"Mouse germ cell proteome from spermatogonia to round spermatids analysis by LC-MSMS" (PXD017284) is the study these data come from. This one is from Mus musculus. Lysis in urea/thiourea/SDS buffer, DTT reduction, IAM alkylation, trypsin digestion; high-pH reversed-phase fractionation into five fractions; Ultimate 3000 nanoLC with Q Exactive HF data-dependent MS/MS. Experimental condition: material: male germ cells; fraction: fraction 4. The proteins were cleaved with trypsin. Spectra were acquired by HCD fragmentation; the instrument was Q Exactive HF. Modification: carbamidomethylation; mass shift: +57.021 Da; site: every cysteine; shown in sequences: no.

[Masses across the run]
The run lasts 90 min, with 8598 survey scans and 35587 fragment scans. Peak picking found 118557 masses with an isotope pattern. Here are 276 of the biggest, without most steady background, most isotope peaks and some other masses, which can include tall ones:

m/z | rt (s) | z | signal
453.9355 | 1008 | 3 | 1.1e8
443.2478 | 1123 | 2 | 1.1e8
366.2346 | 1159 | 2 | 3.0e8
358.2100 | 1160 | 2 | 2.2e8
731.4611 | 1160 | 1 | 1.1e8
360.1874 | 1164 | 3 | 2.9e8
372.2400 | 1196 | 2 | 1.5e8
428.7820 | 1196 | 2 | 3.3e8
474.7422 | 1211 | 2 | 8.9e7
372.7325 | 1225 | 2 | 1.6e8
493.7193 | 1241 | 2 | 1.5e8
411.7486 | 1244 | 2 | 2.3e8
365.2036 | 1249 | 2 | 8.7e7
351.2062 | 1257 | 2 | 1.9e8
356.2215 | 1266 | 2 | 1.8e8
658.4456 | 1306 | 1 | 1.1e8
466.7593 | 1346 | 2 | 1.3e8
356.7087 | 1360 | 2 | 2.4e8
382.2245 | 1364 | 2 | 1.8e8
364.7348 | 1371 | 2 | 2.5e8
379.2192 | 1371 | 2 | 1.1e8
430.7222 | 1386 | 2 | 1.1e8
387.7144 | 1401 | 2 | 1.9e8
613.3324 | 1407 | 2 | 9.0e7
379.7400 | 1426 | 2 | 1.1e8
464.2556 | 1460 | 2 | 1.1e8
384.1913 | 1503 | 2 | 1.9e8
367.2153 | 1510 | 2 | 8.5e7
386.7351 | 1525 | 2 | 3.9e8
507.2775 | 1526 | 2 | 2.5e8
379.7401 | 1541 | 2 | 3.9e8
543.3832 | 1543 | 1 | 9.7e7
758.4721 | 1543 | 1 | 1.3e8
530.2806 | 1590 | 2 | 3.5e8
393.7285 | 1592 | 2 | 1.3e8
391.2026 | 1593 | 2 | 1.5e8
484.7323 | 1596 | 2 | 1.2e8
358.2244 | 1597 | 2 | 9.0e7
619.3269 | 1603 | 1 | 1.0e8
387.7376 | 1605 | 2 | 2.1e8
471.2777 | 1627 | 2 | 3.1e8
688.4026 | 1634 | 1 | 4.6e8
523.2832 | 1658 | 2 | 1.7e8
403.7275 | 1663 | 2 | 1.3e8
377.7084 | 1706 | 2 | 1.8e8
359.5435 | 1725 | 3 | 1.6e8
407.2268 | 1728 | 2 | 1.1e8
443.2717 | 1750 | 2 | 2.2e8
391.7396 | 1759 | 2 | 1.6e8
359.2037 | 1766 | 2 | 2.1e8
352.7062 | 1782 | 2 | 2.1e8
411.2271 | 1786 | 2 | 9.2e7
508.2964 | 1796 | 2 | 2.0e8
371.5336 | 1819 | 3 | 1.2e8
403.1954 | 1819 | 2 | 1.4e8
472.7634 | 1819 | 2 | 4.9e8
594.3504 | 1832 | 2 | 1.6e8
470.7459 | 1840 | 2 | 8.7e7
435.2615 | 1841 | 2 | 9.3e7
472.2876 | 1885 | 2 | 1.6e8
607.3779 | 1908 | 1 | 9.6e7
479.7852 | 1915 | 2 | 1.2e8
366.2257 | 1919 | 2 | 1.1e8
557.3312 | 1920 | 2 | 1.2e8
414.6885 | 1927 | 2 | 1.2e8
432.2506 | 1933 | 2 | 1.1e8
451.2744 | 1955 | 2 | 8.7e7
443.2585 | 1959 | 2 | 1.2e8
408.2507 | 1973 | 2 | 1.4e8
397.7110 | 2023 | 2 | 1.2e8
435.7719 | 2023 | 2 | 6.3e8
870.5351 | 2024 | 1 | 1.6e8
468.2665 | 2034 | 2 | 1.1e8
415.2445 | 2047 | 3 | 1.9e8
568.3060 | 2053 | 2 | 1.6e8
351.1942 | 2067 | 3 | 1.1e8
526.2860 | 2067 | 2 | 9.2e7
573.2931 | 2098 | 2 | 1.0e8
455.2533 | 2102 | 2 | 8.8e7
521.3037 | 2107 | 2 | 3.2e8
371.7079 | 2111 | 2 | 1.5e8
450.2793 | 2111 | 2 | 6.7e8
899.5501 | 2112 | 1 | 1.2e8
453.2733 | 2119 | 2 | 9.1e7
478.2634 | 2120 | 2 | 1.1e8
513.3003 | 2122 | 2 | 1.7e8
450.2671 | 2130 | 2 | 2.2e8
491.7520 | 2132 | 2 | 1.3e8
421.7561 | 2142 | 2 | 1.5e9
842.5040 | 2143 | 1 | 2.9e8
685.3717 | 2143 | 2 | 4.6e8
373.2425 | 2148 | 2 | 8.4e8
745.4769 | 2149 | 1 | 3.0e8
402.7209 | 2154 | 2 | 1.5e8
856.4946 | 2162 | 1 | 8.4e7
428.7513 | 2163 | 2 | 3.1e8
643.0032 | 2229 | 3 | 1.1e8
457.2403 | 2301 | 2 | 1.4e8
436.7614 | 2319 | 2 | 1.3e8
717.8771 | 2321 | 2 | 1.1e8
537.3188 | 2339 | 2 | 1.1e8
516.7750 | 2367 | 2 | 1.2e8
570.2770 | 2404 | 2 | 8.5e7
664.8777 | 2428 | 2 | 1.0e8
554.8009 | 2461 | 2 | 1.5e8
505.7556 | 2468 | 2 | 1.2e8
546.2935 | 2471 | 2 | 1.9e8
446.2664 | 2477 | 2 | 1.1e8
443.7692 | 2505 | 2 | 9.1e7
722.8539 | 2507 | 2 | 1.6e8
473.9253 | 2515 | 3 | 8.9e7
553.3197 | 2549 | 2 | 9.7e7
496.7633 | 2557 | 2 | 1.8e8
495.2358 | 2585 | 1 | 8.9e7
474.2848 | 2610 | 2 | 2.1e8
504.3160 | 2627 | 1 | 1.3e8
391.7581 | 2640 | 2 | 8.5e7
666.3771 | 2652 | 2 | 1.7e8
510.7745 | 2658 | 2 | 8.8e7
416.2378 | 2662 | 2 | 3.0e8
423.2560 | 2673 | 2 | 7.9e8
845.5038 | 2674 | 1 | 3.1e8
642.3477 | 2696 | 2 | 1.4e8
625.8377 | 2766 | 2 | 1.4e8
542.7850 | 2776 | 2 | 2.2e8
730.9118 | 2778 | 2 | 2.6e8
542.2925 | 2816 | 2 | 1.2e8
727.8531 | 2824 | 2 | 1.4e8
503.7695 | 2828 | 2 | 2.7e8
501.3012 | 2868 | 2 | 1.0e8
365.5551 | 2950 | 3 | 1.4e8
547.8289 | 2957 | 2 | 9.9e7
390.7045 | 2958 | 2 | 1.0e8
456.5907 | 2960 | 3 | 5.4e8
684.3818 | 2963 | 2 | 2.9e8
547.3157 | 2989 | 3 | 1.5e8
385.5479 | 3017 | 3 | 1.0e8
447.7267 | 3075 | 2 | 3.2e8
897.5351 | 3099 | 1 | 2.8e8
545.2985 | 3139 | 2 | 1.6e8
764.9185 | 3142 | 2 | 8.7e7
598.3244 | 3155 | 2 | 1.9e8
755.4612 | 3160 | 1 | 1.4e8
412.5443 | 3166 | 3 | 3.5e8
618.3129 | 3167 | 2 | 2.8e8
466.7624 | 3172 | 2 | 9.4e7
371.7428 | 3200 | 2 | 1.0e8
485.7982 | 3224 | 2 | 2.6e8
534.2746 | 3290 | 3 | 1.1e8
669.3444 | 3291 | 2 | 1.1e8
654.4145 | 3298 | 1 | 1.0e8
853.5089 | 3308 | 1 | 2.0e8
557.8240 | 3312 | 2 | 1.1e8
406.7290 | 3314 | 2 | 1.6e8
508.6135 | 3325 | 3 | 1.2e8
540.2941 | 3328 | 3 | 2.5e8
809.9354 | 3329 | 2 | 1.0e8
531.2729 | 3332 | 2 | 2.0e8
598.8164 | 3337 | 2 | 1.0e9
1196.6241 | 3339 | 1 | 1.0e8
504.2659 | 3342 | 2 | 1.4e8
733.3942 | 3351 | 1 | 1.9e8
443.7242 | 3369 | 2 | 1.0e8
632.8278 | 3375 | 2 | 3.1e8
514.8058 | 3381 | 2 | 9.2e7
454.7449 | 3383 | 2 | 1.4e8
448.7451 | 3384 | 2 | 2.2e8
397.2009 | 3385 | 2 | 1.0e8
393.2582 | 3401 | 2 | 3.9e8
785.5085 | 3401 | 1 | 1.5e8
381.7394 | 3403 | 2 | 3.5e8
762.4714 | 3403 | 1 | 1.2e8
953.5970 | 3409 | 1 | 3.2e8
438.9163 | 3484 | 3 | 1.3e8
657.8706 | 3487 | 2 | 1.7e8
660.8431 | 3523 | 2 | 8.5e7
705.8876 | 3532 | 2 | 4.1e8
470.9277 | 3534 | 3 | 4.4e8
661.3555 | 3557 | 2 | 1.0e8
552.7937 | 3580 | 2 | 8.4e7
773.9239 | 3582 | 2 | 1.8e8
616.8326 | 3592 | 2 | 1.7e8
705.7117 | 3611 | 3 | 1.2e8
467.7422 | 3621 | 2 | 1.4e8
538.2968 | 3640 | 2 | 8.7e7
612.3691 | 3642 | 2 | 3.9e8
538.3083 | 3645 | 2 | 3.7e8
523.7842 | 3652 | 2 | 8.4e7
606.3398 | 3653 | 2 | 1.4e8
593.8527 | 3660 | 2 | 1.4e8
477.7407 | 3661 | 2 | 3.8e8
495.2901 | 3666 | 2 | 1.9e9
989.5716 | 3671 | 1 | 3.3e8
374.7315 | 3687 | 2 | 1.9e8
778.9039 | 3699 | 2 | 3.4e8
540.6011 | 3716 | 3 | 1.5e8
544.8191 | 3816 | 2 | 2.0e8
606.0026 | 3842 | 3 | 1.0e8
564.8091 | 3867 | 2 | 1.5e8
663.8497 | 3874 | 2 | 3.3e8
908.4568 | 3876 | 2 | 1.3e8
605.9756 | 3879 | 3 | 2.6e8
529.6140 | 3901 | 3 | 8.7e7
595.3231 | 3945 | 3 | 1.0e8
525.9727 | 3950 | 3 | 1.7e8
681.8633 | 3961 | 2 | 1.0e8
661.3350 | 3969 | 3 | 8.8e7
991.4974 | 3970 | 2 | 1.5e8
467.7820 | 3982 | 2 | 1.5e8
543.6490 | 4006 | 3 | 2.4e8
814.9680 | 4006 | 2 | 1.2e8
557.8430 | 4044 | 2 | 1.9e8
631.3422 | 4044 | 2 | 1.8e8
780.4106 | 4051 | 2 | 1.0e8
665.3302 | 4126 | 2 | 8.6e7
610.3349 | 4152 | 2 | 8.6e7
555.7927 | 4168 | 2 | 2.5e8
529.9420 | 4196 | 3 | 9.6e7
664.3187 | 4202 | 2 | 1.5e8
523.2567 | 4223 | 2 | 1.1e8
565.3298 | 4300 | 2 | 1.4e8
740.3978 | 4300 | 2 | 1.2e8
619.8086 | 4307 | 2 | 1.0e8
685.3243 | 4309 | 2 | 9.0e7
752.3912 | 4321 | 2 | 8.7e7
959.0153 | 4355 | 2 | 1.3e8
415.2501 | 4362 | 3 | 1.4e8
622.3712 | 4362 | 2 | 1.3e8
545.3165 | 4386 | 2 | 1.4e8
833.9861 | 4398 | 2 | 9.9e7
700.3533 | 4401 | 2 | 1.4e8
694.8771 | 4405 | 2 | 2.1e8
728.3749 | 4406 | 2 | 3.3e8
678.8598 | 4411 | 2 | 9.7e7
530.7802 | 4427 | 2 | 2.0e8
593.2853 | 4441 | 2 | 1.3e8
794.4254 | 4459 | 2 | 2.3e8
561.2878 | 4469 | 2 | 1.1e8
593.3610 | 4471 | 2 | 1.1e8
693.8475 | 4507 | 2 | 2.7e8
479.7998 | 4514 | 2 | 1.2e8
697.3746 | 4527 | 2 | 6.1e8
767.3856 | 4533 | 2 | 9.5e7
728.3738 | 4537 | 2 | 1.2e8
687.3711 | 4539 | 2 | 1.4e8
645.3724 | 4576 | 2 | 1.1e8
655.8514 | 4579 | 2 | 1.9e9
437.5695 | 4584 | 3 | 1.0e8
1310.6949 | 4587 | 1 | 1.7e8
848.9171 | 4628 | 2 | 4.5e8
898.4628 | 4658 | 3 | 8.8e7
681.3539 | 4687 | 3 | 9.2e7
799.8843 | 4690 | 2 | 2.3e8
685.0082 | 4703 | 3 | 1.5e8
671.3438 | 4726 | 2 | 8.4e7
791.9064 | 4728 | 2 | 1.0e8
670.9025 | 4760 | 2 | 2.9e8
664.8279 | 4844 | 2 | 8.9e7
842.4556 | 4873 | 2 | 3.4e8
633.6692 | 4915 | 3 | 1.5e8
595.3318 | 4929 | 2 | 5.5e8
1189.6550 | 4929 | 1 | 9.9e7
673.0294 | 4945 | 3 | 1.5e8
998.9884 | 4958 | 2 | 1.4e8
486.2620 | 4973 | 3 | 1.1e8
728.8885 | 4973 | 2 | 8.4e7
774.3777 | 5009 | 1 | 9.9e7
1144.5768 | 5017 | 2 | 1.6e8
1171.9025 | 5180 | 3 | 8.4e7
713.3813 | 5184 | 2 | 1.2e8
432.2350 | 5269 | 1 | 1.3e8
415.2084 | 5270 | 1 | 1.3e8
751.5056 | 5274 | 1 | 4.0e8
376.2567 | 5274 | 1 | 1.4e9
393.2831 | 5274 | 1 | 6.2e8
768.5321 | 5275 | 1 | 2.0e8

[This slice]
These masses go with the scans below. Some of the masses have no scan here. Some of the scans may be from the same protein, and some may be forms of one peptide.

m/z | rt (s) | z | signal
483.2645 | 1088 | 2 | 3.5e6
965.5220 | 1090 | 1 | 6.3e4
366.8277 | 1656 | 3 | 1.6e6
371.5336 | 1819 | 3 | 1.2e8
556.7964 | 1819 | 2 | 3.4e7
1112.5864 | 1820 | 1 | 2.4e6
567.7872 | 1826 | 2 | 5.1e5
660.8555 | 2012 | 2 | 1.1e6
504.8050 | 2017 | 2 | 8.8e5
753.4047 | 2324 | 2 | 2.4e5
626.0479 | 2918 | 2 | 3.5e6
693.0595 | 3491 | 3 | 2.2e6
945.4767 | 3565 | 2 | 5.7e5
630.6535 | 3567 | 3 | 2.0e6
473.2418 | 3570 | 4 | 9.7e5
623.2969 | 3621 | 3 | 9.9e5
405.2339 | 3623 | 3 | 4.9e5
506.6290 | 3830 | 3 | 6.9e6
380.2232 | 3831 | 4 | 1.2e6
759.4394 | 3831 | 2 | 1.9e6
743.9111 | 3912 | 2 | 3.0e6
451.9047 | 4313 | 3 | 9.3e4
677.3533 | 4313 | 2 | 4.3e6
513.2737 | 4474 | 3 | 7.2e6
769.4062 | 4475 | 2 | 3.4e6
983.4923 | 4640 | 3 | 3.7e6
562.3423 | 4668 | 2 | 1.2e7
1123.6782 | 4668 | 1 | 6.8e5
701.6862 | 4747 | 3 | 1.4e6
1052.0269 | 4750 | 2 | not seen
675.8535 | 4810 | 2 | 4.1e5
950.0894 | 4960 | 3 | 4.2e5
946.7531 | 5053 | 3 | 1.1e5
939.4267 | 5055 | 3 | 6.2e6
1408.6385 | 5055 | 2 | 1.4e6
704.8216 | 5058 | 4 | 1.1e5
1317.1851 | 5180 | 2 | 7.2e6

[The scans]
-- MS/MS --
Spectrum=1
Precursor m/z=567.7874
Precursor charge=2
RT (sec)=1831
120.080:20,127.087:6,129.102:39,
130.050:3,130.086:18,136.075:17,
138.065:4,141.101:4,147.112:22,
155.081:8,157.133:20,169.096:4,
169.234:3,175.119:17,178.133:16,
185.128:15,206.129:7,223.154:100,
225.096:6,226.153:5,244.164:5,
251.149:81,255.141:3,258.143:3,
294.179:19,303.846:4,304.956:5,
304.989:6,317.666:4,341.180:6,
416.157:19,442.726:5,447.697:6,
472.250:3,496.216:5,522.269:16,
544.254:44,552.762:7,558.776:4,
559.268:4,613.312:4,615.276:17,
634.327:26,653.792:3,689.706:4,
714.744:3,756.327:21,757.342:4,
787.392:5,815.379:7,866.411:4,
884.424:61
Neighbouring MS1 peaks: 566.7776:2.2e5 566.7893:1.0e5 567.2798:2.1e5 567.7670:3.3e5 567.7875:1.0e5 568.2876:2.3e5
Match: HLPKDPMFK with a sodium ion in place of a proton (+21.982 Da) (unlocalised) (confidence 0.90)
Protein: Citrate synthase, mitochondrial (Cs, Q9CZU6)
Fragment annotation: 120.080 [imm F], 129.102 [y1-H2O+], 130.086 [y1-NH3+], 147.112 [y1+], 223.154 [a2+], 226.153 [internal PK], 251.149 [b2+], 294.179 [y2+], 442.726 [y7++], 522.269 [y4+], 558.776 [prec-H2O++], 559.268 [prec-NH3++], 613.312 [b5+], 787.392 [y6+], 866.411 [y7-H2O+], 884.424 [y7+]

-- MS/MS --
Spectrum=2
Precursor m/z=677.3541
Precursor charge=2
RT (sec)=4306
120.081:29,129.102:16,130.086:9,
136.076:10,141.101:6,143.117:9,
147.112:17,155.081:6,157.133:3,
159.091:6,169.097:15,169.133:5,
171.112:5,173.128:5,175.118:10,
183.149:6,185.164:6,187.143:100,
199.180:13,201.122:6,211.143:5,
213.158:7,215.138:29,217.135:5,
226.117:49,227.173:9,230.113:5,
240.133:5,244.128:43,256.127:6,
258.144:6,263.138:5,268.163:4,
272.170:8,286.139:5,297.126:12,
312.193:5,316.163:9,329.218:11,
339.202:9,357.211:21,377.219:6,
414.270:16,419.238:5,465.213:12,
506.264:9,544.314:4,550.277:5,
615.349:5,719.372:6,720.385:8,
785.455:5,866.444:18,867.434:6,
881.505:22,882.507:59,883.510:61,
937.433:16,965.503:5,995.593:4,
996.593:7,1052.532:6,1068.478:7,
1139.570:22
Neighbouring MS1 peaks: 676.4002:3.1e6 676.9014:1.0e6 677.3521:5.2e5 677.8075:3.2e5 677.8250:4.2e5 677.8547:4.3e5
Match: TLSSVFNVEMVK (confidence 0.99)
Protein: ATP synthase mitochondrial F1 complex assembly factor 1 (Atpaf1, Q811I0)
Fragment annotation: 120.081 [imm F], 129.102 [y1-H2O+], 130.086 [y1-NH3+], 147.112 [y1+], 187.143 [a2+], 215.138 [b2+], 377.219 [y3+], 506.264 [y4+], 719.372 [y6+], 866.444 [y7+], 965.503 [y8+], 1052.532 [y9+], 1139.570 [y10+]

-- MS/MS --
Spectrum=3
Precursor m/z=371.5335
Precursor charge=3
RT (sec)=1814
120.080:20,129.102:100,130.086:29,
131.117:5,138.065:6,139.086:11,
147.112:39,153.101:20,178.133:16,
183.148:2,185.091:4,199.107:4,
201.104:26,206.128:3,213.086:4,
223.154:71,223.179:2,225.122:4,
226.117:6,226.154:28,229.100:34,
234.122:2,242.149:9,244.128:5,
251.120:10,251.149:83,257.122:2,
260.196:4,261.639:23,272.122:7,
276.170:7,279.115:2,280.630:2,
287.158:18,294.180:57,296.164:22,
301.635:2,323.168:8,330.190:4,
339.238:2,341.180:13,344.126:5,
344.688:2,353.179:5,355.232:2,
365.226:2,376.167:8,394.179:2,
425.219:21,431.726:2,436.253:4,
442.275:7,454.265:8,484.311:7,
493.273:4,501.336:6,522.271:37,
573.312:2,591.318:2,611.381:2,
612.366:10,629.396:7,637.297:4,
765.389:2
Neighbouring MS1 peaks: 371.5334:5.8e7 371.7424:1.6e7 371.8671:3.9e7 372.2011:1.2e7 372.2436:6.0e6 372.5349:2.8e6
Against scan 1, the neutral mass is about 21.98 Da lighter. Recurring here: scan 1's b2+, y1+, y2+ and y4+. Moved by the same mass, divided by the ion's charge: that scan's b5+ to 591.318, y7++ to 431.726.
Match: HLPKDPMFK (confidence 0.99)
Protein: Citrate synthase, mitochondrial (Cs, Q9CZU6)
Fragment annotation: 120.080 [imm F], 129.102 [y1-H2O+], 130.086 [y1-NH3+], 147.112 [y1+], 185.091 [internal DP-CO], 201.104 [internal PM-CO], 213.086 [internal DP], 223.154 [a2+], 226.154 [internal PK], 229.100 [internal PM], 244.128 [internal KD], 251.120 [internal MF-CO], 251.149 [b2+], 261.639 [y4++], 276.170 [y2-H2O+], 279.115 [internal MF], 287.158 [b5-H2O++], 294.180 [y2+], 296.164 [b5++], 330.190 [b3-H2O+], 339.238 [internal LPK], 341.180 [internal PKD], 344.126 [internal DPM], 344.688 [b6++], 376.167 [internal PMF], 425.219 [y3+], 431.726 [y7++], 454.265 [internal LPKD], 522.271 [y4+], 573.312 [b5-H2O+], 591.318 [b5+], 637.297 [y5+], 765.389 [y6+]

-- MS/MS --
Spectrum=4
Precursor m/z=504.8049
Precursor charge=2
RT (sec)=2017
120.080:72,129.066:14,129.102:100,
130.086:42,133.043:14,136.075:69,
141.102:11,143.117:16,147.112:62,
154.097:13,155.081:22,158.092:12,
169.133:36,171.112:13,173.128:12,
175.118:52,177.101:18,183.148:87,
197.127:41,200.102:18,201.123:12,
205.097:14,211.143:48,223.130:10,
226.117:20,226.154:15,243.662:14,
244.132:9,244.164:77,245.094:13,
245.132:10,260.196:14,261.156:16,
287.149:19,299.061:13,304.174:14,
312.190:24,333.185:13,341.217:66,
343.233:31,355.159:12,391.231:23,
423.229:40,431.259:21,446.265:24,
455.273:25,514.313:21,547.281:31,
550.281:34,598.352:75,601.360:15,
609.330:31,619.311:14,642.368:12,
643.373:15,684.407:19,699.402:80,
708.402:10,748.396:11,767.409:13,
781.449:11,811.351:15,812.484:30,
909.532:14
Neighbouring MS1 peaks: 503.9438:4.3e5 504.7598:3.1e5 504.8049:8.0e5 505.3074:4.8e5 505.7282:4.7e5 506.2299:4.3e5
Match: VPITPASPVK (confidence 0.98)
Protein: Protein Jade-1 (Jade1, Q6ZPI0)
Fragment annotation: 129.102 [y1-H2O+], 130.086 [y1-NH3+], 147.112 [y1+], 169.133 [a2+], 197.127 [b2+], 312.190 [internal PIT], 343.233 [y3+], 446.265 [y9-H2O++], 455.273 [y9++], 598.352 [y6+], 699.402 [y7+], 812.484 [y8+], 909.532 [y9+]

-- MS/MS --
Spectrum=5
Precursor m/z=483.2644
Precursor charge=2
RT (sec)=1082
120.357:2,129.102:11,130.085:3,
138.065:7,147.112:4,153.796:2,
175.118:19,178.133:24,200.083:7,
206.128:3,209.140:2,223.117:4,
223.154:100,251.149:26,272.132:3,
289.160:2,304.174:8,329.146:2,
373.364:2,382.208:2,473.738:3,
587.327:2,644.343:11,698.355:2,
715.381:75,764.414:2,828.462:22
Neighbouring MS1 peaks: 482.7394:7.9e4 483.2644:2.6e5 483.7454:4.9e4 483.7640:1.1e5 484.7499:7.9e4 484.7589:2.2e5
Match: HIAGLNANR (confidence 0.99)
Protein: S1 RNA-binding domain-containing protein 1 (Srbd1, Q497V5)
Fragment annotation: 175.118 [y1+], 223.154 [a2+], 251.149 [b2+], 272.132 [y2-NH3+], 289.160 [y2+], 304.174 [b3-H2O+], 587.327 [y5+], 644.343 [y6+], 698.355 [y7-NH3+], 715.381 [y7+], 828.462 [y8+]

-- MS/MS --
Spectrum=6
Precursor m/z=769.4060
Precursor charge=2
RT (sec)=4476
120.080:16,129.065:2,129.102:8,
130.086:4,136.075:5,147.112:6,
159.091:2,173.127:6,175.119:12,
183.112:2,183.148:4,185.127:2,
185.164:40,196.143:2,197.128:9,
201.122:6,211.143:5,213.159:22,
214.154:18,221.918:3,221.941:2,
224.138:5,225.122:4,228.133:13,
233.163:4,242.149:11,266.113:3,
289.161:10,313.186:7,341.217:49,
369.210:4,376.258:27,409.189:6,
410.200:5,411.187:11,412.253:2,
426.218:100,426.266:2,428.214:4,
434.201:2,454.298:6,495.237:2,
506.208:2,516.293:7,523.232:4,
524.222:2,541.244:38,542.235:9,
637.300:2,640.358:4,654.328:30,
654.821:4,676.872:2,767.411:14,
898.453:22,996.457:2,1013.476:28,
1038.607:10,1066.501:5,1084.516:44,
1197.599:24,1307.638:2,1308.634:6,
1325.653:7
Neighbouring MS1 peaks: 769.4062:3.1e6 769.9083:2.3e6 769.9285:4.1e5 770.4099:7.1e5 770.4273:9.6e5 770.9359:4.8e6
Match: LVQLADMLLN[Deamidated]HNR (confidence 0.99)
Protein: Myb-binding protein 1A (Mybbp1a, Q7TPV4)
Fragment annotation: 175.119 [y1+], 185.127 [internal LA], 185.164 [a2+], 213.159 [b2+], 214.154 [internal QL-CO], 228.133 [internal VQ], 242.149 [internal QL], 289.161 [y2+], 313.186 [internal QLA], 341.217 [b3+], 409.189 [y3-NH3+], 412.253 [internal VQLA], 426.218 [y3+], 428.214 [internal QLAD], 454.298 [b4+], 523.232 [y4-H2O+], 524.222 [y4-NH3+], 541.244 [y4+], 637.300 [y5-NH3+], 640.358 [b6+], 654.328 [y5+], 654.821 [y11-NH3++], 767.411 [y6+], 898.453 [y7+], 996.457 [y8-NH3+], 1013.476 [y8+], 1066.501 [y9-H2O+], 1084.516 [y9+], 1197.599 [y10+], 1307.638 [y11-H2O+], 1308.634 [y11-NH3+], 1325.653 [y11+]

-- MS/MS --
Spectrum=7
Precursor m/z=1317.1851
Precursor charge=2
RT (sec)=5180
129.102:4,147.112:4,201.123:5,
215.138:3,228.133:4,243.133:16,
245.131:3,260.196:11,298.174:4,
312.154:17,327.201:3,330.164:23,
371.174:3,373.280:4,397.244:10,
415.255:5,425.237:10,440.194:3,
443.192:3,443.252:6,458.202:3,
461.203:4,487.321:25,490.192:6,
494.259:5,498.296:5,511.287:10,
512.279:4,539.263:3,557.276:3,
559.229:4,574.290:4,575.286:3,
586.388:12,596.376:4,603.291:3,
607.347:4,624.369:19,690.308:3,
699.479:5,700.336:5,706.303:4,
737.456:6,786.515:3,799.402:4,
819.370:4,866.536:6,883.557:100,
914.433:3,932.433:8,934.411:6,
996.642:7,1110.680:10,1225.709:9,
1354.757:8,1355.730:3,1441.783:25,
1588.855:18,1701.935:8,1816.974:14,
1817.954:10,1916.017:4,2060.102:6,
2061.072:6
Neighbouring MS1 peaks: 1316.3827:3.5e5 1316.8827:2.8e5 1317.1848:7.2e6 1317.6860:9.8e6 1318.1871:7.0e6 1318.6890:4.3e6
Match: LESLMGSVDLFSEDNIPSLVNILK (confidence 0.99)
Protein: Myb-binding protein 1A (Mybbp1a, Q7TPV4)
Fragment annotation: 129.102 [y1-H2O+], 147.112 [y1+], 201.123 [internal SL], 215.138 [a2+], 228.133 [internal NI], 243.133 [b2+], 245.131 [internal LM], 260.196 [y2+], 298.174 [internal IPS], 312.154 [b3-H2O+], 327.201 [internal LVN], 330.164 [b3+], 373.280 [y3+], 397.244 [internal PSLV], 415.255 [a4+], 425.237 [b4-H2O+], 443.252 [b4+], 461.203 [internal ESLM], 487.321 [y4+], 511.287 [internal PSLVN], 574.290 [b5+], 586.388 [y5+], 624.369 [internal PSLVNI], 699.479 [y6+], 700.336 [b7-H2O+], 786.515 [y7+], 799.402 [b8-H2O+], 866.536 [y8-NH3+], 883.557 [y8+], 914.433 [b9-H2O+], 932.433 [b9+], 996.642 [y9+], 1110.680 [y10+], 1225.709 [y11+], 1354.757 [y12+], 1441.783 [y13+], 1588.855 [y14+], 1701.935 [y15+], 1816.974 [y16+], 1916.017 [y17+], 2060.102 [y19+]

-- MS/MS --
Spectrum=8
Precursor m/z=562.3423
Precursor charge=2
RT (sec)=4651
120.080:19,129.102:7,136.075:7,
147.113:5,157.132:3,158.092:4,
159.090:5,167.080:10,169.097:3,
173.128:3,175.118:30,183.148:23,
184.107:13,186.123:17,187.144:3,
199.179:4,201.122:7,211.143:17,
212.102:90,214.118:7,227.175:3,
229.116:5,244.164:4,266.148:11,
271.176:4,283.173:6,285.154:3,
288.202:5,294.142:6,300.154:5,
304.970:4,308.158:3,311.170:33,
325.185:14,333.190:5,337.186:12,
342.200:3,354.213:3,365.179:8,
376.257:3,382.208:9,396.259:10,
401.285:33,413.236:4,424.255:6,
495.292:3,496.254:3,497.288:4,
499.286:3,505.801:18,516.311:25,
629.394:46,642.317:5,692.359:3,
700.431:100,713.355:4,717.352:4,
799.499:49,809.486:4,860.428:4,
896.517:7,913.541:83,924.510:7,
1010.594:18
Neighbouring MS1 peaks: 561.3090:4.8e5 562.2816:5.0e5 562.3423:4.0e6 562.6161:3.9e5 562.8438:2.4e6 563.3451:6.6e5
Match: LPNVALDLLR (confidence 0.99)
Protein: Myb-binding protein 1A (Mybbp1a, Q7TPV4)
Fragment annotation: 158.092 [y1-NH3+], 175.118 [y1+], 183.148 [a2+], 184.107 [internal PN-CO], 186.123 [internal NV-CO], 199.179 [internal LL-CO], 201.122 [internal LD-CO], 211.143 [b2+], 212.102 [internal PN], 214.118 [internal NV], 227.175 [internal LL], 229.116 [internal LD], 271.176 [y2-NH3+], 285.154 [internal NVA], 288.202 [y2+], 300.154 [internal ALD], 308.158 [b3-NH3+], 311.170 [internal PNV], 325.185 [b3+], 342.200 [internal LDL], 382.208 [internal PNVA], 396.259 [a4+], 401.285 [y3+], 413.236 [internal ALDL], 424.255 [b4+], 495.292 [b5+], 497.288 [y9-NH3++], 499.286 [y4-NH3+], 505.801 [y9++], 516.311 [y4+], 629.394 [y5+], 700.431 [y6+], 799.499 [y7+], 896.517 [y8-NH3+], 913.541 [y8+], 1010.594 [y9+]

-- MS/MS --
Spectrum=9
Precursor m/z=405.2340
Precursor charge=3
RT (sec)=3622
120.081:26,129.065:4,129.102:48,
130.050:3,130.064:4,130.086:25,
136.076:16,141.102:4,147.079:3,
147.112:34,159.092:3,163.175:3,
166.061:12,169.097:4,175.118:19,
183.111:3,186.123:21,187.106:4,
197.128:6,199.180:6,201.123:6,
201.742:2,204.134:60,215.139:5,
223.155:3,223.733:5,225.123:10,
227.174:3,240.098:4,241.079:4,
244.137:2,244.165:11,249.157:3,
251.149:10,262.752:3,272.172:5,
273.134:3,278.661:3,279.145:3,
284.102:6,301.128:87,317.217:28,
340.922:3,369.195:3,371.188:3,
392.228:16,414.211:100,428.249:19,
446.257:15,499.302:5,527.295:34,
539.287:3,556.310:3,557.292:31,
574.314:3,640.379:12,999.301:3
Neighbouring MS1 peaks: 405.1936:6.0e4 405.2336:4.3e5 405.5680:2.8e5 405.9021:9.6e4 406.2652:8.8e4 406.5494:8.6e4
Match: YHLLLQELGK (confidence 0.99)
Protein: Pleckstrin homology domain-containing family G member 2 (Plekhg2, Q6KAU7)
Fragment annotation: 129.102 [y1-H2O+], 130.086 [y1-NH3+], 136.076 [imm Y], 147.112 [y1+], 186.123 [y2-H2O+], 187.106 [y2-NH3+], 199.180 [internal LL-CO], 204.134 [y2+], 223.155 [internal HL-CO], 227.174 [internal LL], 251.149 [internal HL], 273.134 [a2+], 279.145 [y5-NH3++], 301.128 [b2+], 317.217 [y3+], 371.188 [internal LQE], 392.228 [y7-NH3++], 414.211 [b3+], 428.249 [y4-H2O+], 446.257 [y4+], 499.302 [a4+], 527.295 [b4+], 556.310 [y5-H2O+], 557.292 [y5-NH3+], 574.314 [y5+], 640.379 [b5+]

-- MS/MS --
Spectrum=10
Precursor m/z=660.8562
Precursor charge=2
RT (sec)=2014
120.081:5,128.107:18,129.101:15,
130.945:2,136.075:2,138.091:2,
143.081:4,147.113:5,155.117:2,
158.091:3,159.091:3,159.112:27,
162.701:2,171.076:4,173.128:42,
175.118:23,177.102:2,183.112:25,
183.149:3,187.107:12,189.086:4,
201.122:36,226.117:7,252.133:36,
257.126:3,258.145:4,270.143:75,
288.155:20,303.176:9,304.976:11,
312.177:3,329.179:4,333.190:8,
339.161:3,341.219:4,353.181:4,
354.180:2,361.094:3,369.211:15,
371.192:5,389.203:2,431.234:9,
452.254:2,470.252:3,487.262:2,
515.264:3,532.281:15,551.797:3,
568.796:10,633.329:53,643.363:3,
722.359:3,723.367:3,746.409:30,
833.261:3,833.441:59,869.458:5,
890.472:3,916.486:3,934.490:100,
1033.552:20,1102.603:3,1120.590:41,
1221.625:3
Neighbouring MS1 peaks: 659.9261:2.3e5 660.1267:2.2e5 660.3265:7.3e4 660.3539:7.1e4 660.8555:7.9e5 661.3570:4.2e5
Match: VTSVTSLTTQQR (confidence 0.99)
Protein: Myb-binding protein 1A (Mybbp1a, Q7TPV4)
Fragment annotation: 158.091 [y1-NH3+], 159.112 [internal SV-CO], 171.076 [internal TS-H2O], 173.128 [a2+], 175.118 [y1+], 183.112 [b2-H2O+], 187.107 [internal SV], 189.086 [internal TS], 201.122 [b2+], 270.143 [b3-H2O+], 288.155 [b3+], 303.176 [y2+], 369.211 [b4-H2O+], 389.203 [internal TSVT], 431.234 [y3+], 470.252 [b5-H2O+], 532.281 [y4+], 551.797 [y10-H2O++], 633.329 [y5+], 746.409 [y6+], 833.441 [y7+], 890.472 [b9+], 916.486 [y8-H2O+], 934.490 [y8+], 1033.552 [y9+], 1120.590 [y10+], 1221.625 [y11+]

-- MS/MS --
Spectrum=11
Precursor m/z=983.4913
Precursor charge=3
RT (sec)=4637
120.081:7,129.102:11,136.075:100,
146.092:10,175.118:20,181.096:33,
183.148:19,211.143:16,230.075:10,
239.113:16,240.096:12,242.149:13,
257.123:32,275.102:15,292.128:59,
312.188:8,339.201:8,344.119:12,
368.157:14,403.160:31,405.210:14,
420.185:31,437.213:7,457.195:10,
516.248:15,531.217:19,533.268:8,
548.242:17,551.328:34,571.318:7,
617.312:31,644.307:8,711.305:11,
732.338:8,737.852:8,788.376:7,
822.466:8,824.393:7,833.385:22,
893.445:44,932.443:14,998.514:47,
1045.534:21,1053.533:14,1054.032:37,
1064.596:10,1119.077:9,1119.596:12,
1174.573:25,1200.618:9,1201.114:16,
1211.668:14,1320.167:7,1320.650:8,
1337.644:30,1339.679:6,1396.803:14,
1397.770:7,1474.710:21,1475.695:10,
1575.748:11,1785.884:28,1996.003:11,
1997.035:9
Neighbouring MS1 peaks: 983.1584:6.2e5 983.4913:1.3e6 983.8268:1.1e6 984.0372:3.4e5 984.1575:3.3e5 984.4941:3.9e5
Match: YQQQYLQPLPLTHYELVTDTFGHR with an M+1 precursor (confidence 0.99)
Protein: RNA-binding protein 15 (Rbm15, Q0VBL3)
Fragment annotation: 120.081 [imm F], 136.075 [imm Y], 175.118 [y1+], 183.148 [internal PL-CO], 211.143 [internal PL], 239.113 [internal TH], 242.149 [internal LQ], 257.123 [internal QQ], 275.102 [b2-NH3+], 292.128 [b2+], 312.188 [internal PLT], 339.201 [internal LQP], 403.160 [b3-NH3+], 405.210 [internal QYL], 420.185 [b3+], 531.217 [b4-NH3+], 533.268 [internal QQYL], 548.242 [b4+], 617.312 [y5+], 711.305 [b5+], 732.338 [y6+], 737.852 [y12++], 788.376 [y13++], 824.393 [b6+], 833.385 [y7+], 893.445 [y15++], 998.514 [y17++], 1045.534 [y9+], 1053.533 [y18-H2O++], 1054.032 [y18-NH3++], 1119.077 [y19++], 1174.573 [y10+], 1200.618 [y20++], 1201.114 [y20++ isotope], 1320.167 [y22-NH3++], 1337.644 [y11+], 1474.710 [y12+], 1575.748 [y13+], 1785.884 [y15+], 1996.003 [y17+]

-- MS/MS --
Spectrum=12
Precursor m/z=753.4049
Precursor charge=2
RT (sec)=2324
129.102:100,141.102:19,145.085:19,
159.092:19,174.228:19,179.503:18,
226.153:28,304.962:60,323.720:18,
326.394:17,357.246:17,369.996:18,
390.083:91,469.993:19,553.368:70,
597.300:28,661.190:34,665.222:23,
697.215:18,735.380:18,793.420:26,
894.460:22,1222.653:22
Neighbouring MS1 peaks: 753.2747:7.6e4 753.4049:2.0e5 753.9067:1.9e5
Match: KPSWLTPVPESHK (confidence 0.90)
Protein: Proteasome activator complex subunit 4 (Psme4, Q5SSW2)
Fragment annotation: 129.102 [y1-H2O+], 159.092 [imm W], 226.153 [b2+], 597.300 [y5+], 793.420 [y7+], 894.460 [y8+], 1222.653 [b11+]

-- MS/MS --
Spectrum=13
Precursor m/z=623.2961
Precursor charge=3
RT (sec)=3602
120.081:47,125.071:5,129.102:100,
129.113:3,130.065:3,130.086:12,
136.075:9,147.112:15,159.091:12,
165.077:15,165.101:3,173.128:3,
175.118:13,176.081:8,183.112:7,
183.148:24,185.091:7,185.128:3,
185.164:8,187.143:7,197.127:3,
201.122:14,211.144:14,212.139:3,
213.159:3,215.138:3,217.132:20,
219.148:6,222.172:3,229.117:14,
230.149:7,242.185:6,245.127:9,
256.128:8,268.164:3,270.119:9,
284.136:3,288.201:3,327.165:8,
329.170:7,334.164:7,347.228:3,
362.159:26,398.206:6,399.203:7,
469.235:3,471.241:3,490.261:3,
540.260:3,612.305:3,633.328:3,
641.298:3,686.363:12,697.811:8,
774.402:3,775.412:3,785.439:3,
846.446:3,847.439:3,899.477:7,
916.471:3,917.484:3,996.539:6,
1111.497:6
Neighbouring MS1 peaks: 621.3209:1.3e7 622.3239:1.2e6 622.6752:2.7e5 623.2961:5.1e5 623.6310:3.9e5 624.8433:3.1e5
Match: TKPFPWGDGNHTLFHN (confidence 0.40)
Protein: Cytochrome c oxidase subunit 6A1, mitochondrial (Cox6a1, P43024), if the peptide is right
Fragment annotation: 120.081 [imm F], 159.091 [imm W], 212.139 [b2-H2O+], 230.149 [b2+], 270.119 [y2+], 399.203 [b7-NH3++], 697.811 [y12++], 1111.497 [y10+]

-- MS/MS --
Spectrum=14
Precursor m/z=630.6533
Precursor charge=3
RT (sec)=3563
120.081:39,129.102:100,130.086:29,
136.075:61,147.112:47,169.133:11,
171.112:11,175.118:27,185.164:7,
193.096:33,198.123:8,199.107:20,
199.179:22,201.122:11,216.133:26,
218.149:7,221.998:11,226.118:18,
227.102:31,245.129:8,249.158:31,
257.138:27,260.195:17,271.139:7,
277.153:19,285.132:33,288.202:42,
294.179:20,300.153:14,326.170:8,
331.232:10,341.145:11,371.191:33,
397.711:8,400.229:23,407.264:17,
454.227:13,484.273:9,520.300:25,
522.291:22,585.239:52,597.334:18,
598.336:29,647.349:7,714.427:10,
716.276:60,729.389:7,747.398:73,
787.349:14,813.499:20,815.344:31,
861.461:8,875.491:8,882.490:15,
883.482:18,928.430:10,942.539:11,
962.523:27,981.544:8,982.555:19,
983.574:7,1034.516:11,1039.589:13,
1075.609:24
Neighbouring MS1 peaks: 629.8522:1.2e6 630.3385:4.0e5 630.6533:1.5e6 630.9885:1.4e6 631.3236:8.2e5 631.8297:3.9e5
Match: HFGENMVISKPQN[Deamidated]LFK (confidence 0.98)
Protein: Myb-binding protein 1A (Mybbp1a, Q7TPV4)
Fragment annotation: 120.081 [imm F], 129.102 [y1-H2O+], 130.086 [y1-NH3+], 147.112 [y1+], 198.123 [internal PQ-CO], 201.122 [internal IS], 216.133 [internal SK], 226.118 [internal PQ], 257.138 [a2+], 277.153 [y2-NH3+], 285.132 [b2+], 294.179 [y2+], 341.145 [internal PQN[Deamidated]], 407.264 [y3+], 454.227 [internal PQN[Deamidated]L], 522.291 [y4+], 585.239 [b5+], 716.276 [b6+], 747.398 [y6+], 787.349 [a7+], 815.344 [b7+], 875.491 [y7+], 928.430 [b8+], 962.523 [y8+], 1075.609 [y9+]

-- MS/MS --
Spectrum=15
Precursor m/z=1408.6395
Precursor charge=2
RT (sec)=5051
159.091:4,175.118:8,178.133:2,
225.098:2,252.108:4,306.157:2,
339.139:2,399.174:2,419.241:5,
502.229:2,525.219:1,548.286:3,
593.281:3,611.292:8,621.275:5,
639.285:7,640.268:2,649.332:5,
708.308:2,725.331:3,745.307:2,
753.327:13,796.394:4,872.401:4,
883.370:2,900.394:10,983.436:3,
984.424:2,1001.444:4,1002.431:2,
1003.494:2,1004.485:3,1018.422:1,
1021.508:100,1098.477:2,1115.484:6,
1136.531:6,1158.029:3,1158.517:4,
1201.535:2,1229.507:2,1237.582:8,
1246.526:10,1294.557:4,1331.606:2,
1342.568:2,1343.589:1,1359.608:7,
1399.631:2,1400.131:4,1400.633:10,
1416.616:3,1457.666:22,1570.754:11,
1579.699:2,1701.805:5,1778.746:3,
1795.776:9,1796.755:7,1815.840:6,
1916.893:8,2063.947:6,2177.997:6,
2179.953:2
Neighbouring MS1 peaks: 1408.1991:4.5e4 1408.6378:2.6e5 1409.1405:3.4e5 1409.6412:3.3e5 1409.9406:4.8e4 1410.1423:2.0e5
Match: LDWSHNFTNMLGYTDPQFTELMR (confidence 0.99)
Protein: Citrate synthase, mitochondrial (Cs, Q9CZU6)
Fragment annotation: 159.091 [imm W], 175.118 [y1+], 225.098 [internal SH], 252.108 [internal HN], 306.157 [y2+], 339.139 [internal SHN], 399.174 [internal HNF], 419.241 [y3+], 502.229 [b4+], 525.219 [internal WSHN], 548.286 [y4+], 611.292 [a5+], 621.275 [b5-H2O+], 639.285 [b5+], 649.332 [y5+], 725.331 [a6+], 753.327 [b6+], 796.394 [y6+], 872.401 [a7+], 883.370 [b7-NH3+], 900.394 [b7+], 983.436 [b8-H2O+], 984.424 [b8-NH3+], 1001.444 [b8+], 1002.431 [b17-NH3++], 1003.494 [y8-H2O+], 1004.485 [y8-NH3+], 1021.508 [y8+], 1098.477 [b9-NH3+], 1115.484 [b9+], 1136.531 [y9+], 1158.029 [y19++], 1201.535 [y20++], 1229.507 [b10-NH3+], 1237.582 [y10+], 1246.526 [b10+], 1331.606 [a11+], 1342.568 [b11-NH3+], 1343.589 [y22-NH3++], 1359.608 [b11+], 1399.631 [prec-H2O++], 1400.131 [prec-NH3++], 1400.633 [y11+], 1416.616 [b12+], 1457.666 [y12+], 1570.754 [y13+], 1579.699 [b13+], 1701.805 [y14+], 1778.746 [b15-NH3+], 1795.776 [b15+], 1815.840 [y15+], 1916.893 [y16+], 2063.947 [y17+], 2177.997 [y18+]

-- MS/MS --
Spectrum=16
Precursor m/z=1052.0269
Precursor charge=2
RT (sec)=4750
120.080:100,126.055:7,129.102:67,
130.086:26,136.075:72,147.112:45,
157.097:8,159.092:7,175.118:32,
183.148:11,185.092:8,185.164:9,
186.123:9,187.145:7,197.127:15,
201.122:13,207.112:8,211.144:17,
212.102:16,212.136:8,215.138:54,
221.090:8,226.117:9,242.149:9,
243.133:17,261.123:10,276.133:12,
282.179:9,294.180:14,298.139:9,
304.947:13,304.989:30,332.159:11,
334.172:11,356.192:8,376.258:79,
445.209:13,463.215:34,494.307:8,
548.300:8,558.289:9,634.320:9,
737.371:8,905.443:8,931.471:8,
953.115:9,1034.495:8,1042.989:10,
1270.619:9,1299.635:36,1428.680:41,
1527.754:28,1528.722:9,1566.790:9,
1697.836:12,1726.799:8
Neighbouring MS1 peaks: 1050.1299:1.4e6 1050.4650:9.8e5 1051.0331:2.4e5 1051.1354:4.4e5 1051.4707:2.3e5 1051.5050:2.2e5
Match: EIYGLVETFNFRPNEFK (confidence 0.99)
Protein: ATP synthase mitochondrial F1 complex assembly factor 1 (Atpaf1, Q811I0)
Fragment annotation: 120.080 [imm F], 129.102 [y1-H2O+], 130.086 [y1-NH3+], 136.075 [imm Y], 147.112 [y1+], 212.102 [internal PN], 215.138 [a2+], 221.090 [internal YG], 243.133 [b2+], 294.180 [y2+], 334.172 [internal IYG], 445.209 [b4-H2O+], 463.215 [b4+], 558.289 [b5-H2O+], 634.320 [y5+], 905.443 [b15++], 1034.495 [y8-NH3+], 1299.635 [y10+], 1428.680 [y11+], 1527.754 [y12+], 1566.790 [b13+], 1697.836 [y14+]

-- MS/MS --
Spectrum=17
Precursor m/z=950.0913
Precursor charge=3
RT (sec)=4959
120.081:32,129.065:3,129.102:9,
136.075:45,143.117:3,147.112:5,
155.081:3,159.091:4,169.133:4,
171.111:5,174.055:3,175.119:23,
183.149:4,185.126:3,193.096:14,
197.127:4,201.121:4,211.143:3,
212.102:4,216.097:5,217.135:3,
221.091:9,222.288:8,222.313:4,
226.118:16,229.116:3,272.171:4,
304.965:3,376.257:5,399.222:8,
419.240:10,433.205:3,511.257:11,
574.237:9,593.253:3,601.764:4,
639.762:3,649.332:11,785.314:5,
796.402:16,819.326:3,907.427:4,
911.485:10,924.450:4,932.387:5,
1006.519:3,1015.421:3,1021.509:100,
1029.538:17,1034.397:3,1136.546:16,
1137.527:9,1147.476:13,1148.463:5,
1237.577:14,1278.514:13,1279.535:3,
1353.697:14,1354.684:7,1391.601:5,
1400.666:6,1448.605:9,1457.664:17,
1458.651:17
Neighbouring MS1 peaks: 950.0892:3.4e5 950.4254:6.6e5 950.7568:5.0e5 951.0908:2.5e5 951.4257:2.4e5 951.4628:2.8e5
Against scan 15, this peptide measures about 31.99 Da heavier. Shared peaks include scan 15's y1+, y3+, y5+, y6+, y8+, y9+, y10+ and y12+. Shifted by that mass: scan 15's b6+ to 785.314, b7+ to 932.387, b9+ to 1147.476, b10+ to 1278.514, b11+ to 1391.601.
Match: LDW[Dioxidation]SHNFTNMLGYTDPQFTELMR (confidence 0.85)
Protein: Citrate synthase, mitochondrial (Cs, Q9CZU6)
Fragment annotation: 120.081 [imm F], 136.075 [imm Y], 143.117 [internal LG-CO], 159.091 [imm W], 171.111 [internal LG], 175.119 [y1+], 193.096 [internal GY-CO], 201.121 [a2+], 216.097 [internal TN], 221.091 [internal GY], 226.118 [internal PQ], 229.116 [b2+], 419.240 [y3+], 511.257 [y8++], 574.237 [b9++], 639.762 [b10++], 649.332 [y5+], 785.314 [b6+], 796.402 [y6+], 907.427 [y7-NH3+], 924.450 [y7+], 932.387 [b7+], 1015.421 [b8-H2O+], 1021.509 [y8+], 1136.546 [y9+], 1147.476 [b9+], 1237.577 [y10+], 1278.514 [b10+], 1391.601 [b11+], 1400.666 [y11+], 1448.605 [b12+], 1457.664 [y12+]

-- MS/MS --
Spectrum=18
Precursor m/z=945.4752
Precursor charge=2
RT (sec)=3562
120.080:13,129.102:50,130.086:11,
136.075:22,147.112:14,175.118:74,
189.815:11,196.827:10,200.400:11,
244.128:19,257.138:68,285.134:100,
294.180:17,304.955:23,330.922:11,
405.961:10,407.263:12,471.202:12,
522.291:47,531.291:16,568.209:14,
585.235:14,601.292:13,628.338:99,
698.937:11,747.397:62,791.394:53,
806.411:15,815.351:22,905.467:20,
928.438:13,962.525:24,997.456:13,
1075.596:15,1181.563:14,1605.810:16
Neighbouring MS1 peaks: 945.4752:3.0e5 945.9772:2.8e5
Same neutral mass as scan 14, in a different charge state and at about the same time. The peaks in common include scan 14's b8+, y1+, y2+, y3+, y4+, y6+, y8+ and y9+.
Match: HFGENMVISKPQN[Deamidated]LFK (confidence 0.98)
Protein: Myb-binding protein 1A (Mybbp1a, Q7TPV4)
Fragment annotation: 120.080 [imm F], 129.102 [y1-H2O+], 130.086 [y1-NH3+], 147.112 [y1+], 257.138 [a2+], 285.134 [b2+], 294.180 [y2+], 407.263 [y3+], 471.202 [b4+], 522.291 [y4+], 568.209 [b5-NH3+], 585.235 [b5+], 601.292 [internal PQN[Deamidated]LF], 747.397 [y6+], 815.351 [b7+], 928.438 [b8+], 962.525 [y8+], 997.456 [b9-H2O+], 1075.596 [y9+], 1605.810 [y14+]

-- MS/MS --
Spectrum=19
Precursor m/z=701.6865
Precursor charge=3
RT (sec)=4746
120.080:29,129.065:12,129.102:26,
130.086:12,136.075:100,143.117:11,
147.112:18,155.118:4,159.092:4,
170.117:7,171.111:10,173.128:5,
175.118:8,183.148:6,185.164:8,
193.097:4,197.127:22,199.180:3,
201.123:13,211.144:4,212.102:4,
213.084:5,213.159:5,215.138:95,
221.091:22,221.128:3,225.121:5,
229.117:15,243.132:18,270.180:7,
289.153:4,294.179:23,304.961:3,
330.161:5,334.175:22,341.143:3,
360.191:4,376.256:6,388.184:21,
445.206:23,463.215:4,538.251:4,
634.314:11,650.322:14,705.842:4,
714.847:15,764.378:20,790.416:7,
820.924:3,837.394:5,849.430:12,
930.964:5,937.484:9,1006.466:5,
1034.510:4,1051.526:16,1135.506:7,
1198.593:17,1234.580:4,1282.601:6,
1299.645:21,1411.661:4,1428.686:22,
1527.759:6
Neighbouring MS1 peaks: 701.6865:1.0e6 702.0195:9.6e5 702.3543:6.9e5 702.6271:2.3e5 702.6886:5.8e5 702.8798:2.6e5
Same neutral mass as scan 16, in a different charge state and at about the same time. Shared peaks include that scan's b2+, b4+, y1+, y2+, y5+, y10+, y11+ and y12+.
Match: EIYGLVETFNFRPNEFK (confidence 0.99)
Protein: ATP synthase mitochondrial F1 complex assembly factor 1 (Atpaf1, Q811I0)
Fragment annotation: 120.080 [imm F], 129.102 [y1-H2O+], 130.086 [y1-NH3+], 136.075 [imm Y], 143.117 [internal GL-CO], 147.112 [y1+], 171.111 [internal GL], 185.164 [internal LV-CO], 193.097 [internal YG-CO], 201.123 [internal VE-CO], 212.102 [internal PN], 213.159 [internal LV], 215.138 [a2+], 221.091 [internal YG], 225.121 [b2-H2O+], 229.117 [internal VE], 243.132 [b2+], 270.180 [internal GLV], 294.179 [y2+], 330.161 [internal VET], 334.175 [internal IYG], 341.143 [internal PNE], 388.184 [b3-H2O+], 445.206 [b4-H2O+], 463.215 [b4+], 634.314 [y5+], 650.322 [y10++], 705.842 [y11-H2O++], 714.847 [y11++], 764.378 [y12++], 790.416 [y6+], 820.924 [y13++], 849.430 [y14++], 930.964 [y15++], 937.484 [y7+], 1034.510 [b9-H2O+], 1051.526 [y8+], 1198.593 [y9+], 1282.601 [y10-NH3+], 1299.645 [y10+], 1411.661 [y11-NH3+], 1428.686 [y11+], 1527.759 [y12+]

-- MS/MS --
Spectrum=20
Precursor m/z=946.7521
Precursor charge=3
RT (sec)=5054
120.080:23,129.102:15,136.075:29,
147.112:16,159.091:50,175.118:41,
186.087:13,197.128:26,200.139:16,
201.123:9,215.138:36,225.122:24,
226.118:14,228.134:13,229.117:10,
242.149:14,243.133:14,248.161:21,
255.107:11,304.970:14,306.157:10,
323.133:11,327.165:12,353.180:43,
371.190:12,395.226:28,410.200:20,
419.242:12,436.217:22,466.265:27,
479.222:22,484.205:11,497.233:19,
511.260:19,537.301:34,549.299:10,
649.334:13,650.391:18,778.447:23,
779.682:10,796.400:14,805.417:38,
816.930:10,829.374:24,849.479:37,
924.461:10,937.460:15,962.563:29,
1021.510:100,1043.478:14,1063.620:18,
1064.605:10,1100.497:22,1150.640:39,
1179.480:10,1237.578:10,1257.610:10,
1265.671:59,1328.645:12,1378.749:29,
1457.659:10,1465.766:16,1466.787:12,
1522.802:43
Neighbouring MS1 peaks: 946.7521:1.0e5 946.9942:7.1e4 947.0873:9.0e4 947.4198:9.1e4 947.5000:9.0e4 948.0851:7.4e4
Match: unknown

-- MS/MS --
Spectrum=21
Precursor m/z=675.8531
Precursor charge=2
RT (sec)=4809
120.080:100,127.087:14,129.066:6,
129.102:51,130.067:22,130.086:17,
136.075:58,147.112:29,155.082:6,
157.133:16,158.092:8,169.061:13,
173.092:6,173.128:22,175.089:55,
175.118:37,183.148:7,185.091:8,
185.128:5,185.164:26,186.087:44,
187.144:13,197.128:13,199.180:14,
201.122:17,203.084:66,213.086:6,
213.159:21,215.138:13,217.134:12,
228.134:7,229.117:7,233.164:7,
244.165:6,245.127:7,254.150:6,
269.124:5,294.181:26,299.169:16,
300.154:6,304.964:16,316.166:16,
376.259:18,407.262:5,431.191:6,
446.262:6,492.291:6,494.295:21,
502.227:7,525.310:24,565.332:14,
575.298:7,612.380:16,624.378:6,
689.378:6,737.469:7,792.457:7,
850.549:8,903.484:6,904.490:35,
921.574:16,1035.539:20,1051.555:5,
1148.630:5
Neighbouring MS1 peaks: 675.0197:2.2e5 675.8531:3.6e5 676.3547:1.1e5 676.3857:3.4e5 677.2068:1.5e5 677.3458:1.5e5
Match: MALDQNLASLFK (confidence 0.99)
Protein: Myb-binding protein 1A (Mybbp1a, Q7TPV4)
Fragment annotation: 120.080 [imm F], 129.102 [y1-H2O+], 130.086 [y1-NH3+], 147.112 [y1+], 175.089 [a2+], 203.084 [b2+], 294.181 [y2+], 299.169 [internal NLA], 300.154 [internal ALD], 316.166 [b3+], 407.262 [y3+], 431.191 [b4+], 494.295 [y4+], 565.332 [y5+], 792.457 [y7+], 903.484 [y8-NH3+], 1035.539 [y9+], 1148.630 [y10+]

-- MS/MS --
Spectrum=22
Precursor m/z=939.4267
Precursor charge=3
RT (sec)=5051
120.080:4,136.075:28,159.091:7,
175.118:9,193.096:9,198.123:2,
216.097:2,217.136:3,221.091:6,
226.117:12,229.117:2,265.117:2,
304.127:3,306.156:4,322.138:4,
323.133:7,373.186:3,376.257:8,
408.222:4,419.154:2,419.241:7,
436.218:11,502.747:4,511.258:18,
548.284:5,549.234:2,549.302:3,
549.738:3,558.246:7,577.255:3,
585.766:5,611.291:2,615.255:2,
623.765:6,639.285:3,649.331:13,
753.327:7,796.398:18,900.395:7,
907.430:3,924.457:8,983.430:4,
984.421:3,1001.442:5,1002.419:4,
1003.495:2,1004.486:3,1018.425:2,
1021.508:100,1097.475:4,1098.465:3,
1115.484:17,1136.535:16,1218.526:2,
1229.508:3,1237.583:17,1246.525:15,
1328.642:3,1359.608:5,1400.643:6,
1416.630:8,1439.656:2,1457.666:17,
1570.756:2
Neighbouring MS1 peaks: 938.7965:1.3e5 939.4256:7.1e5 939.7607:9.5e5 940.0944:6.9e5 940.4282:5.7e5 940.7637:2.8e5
Same neutral mass as scan 15, in a different charge state and at about the same time. Shared peaks include scan 15's y5+, y6+, y8+, y9+, y10+, y11+, y12+ and y13+.
Match: LDWSHNFTNMLGYTDPQFTELMR (confidence 0.99)
Protein: Citrate synthase, mitochondrial (Cs, Q9CZU6)
Fragment annotation: 120.080 [imm F], 136.075 [imm Y], 159.091 [imm W], 175.118 [y1+], 193.096 [internal GY-CO], 198.123 [internal PQ-CO], 216.097 [internal TN], 221.091 [internal GY], 226.117 [internal PQ], 229.117 [b2+], 265.117 [internal YT], 304.127 [internal GYT-H2O], 306.156 [y2+], 322.138 [internal GYT], 373.186 [internal PQF], 419.241 [y3+], 502.747 [y8-NH3++], 511.258 [y8++], 548.284 [y4+], 549.738 [b9-NH3++], 558.246 [b9++], 611.291 [a5+], 615.255 [b10-NH3++], 623.765 [b10++], 639.285 [b5+], 649.331 [y5+], 753.327 [b6+], 796.398 [y6+], 900.395 [b7+], 907.430 [y7-NH3+], 924.457 [y7+], 983.430 [b8-H2O+], 984.421 [b8-NH3+], 1001.442 [b8+], 1002.419 [b17-NH3++], 1003.495 [y8-H2O+], 1004.486 [y8-NH3+], 1021.508 [y8+], 1097.475 [b9-H2O+], 1098.465 [b9-NH3+], 1115.484 [b9+], 1136.535 [y9+], 1218.526 [a10+], 1229.508 [b10-NH3+], 1237.583 [y10+], 1246.525 [b10+], 1359.608 [b11+], 1400.643 [y11+], 1416.630 [b12+], 1439.656 [y12-H2O+], 1457.666 [y12+], 1570.756 [y13+]

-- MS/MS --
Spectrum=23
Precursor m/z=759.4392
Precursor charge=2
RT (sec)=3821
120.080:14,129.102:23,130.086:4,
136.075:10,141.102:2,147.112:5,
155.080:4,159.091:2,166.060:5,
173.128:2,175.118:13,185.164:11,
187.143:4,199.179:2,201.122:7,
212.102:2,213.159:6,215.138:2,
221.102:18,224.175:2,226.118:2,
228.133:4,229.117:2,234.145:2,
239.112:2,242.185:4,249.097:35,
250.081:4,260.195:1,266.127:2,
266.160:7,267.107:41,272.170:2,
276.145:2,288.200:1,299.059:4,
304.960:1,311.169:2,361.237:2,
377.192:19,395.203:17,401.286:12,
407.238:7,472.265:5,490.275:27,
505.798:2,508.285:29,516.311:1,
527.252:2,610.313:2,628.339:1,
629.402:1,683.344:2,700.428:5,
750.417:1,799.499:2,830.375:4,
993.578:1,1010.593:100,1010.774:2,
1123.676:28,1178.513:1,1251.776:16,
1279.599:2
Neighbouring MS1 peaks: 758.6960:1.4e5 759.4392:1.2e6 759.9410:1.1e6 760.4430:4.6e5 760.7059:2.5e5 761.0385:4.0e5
Compared with scan 8, the neutral mass is about 394.19 Da heavier. Shared peaks include that scan's y2+, y3+, y4+, y5+, y6+, y7+, y9+ and y9++.
Match: EHKLPNVALDLLR (confidence 0.99)
Protein: Myb-binding protein 1A (Mybbp1a, Q7TPV4)
Fragment annotation: 175.118 [y1+], 201.122 [internal LD-CO], 212.102 [internal PN], 229.117 [internal LD], 239.112 [a2+], 242.185 [internal KL], 249.097 [b2-H2O+], 266.160 [internal HK], 267.107 [b2+], 288.200 [y2+], 311.169 [internal PNV], 377.192 [b3-H2O+], 395.203 [b3+], 401.286 [y3+], 490.275 [b4-H2O+], 505.798 [y9++], 508.285 [b4+], 516.311 [y4+], 610.313 [internal PNVALD], 629.402 [y5+], 700.428 [y6+], 799.499 [y7+], 993.578 [y9-NH3+], 1010.593 [y9+], 1123.676 [y10+], 1251.776 [y11+]

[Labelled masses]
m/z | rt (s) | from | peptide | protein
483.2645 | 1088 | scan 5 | HIAGLNANR | Srbd1
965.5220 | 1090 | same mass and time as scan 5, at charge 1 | HIAGLNANR | Srbd1
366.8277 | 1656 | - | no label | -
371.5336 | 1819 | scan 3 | HLPKDPMFK | Cs
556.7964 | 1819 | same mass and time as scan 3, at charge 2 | HLPKDPMFK | Cs
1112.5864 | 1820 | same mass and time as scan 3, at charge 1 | HLPKDPMFK | Cs
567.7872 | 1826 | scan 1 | HLPKDPMFK plus a sodium ion in place of a proton (+21.982 Da), site not determined | Cs
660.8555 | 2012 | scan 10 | VTSVTSLTTQQR | Mybbp1a
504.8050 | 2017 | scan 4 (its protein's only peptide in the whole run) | VPITPASPVK | Jade1 (rests on one peptide)
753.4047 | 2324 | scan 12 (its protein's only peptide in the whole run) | KPSWLTPVPESHK | Psme4 (rests on one peptide)
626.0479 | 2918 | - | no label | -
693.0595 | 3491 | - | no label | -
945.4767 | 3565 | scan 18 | HFGENMVISKPQN[Deamidated]LFK | Mybbp1a
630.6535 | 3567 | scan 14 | HFGENMVISKPQN[Deamidated]LFK | Mybbp1a
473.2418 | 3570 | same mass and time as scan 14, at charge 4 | HFGENMVISKPQN[Deamidated]LFK | Mybbp1a
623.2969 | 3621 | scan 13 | TKPFPWGDGNHTLFHN (only a guess) | Cox6a1, if the peptide is right
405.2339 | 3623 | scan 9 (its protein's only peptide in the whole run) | YHLLLQELGK | Plekhg2 (rests on one peptide)
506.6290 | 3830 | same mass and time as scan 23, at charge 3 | EHKLPNVALDLLR | Mybbp1a
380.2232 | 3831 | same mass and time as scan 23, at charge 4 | EHKLPNVALDLLR | Mybbp1a
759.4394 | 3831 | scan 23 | EHKLPNVALDLLR | Mybbp1a
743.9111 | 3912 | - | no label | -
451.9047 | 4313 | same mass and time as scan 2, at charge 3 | TLSSVFNVEMVK | Atpaf1
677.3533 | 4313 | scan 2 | TLSSVFNVEMVK | Atpaf1
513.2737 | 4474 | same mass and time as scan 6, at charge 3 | LVQLADMLLN[Deamidated]HNR | Mybbp1a
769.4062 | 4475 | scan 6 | LVQLADMLLN[Deamidated]HNR | Mybbp1a
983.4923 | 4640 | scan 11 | YQQQYLQPLPLTHYELVTDTFGHR with an M+1 precursor | Rbm15
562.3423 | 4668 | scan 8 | LPNVALDLLR | Mybbp1a
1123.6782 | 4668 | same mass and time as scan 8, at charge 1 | LPNVALDLLR | Mybbp1a
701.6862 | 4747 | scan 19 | EIYGLVETFNFRPNEFK | Atpaf1
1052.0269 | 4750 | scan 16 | EIYGLVETFNFRPNEFK | Atpaf1
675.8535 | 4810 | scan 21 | MALDQNLASLFK | Mybbp1a
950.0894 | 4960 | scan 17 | LDW[Dioxidation]SHNFTNMLGYTDPQFTELMR | Cs
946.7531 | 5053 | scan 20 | no label | -
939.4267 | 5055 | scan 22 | LDWSHNFTNMLGYTDPQFTELMR | Cs
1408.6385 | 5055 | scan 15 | LDWSHNFTNMLGYTDPQFTELMR | Cs
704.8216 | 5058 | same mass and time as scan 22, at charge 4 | LDWSHNFTNMLGYTDPQFTELMR | Cs
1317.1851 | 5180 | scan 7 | LESLMGSVDLFSEDNIPSLVNILK | Mybbp1a

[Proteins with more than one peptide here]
- Scans 1, 3, 15, 17 and 22: 2 peptides of Citrate synthase, mitochondrial (Cs, Q9CZU6). These scans cover residues 234-256 and 367-375 of its 464 residues.
- Scans 2, 16 and 19: 2 peptides of ATP synthase mitochondrial F1 complex assembly factor 1 (Atpaf1, Q811I0). These scans cover residues 139-150 and 282-298 of its 324 residues.
- Scans 6, 7, 8, 10, 14, 18, 21 and 23: 7 peptides of Myb-binding protein 1A (Mybbp1a, Q7TPV4). These scans cover residues 227-250, 259-271, 330-345, 543-555, 557-568 and 786-797 of its 1344 residues.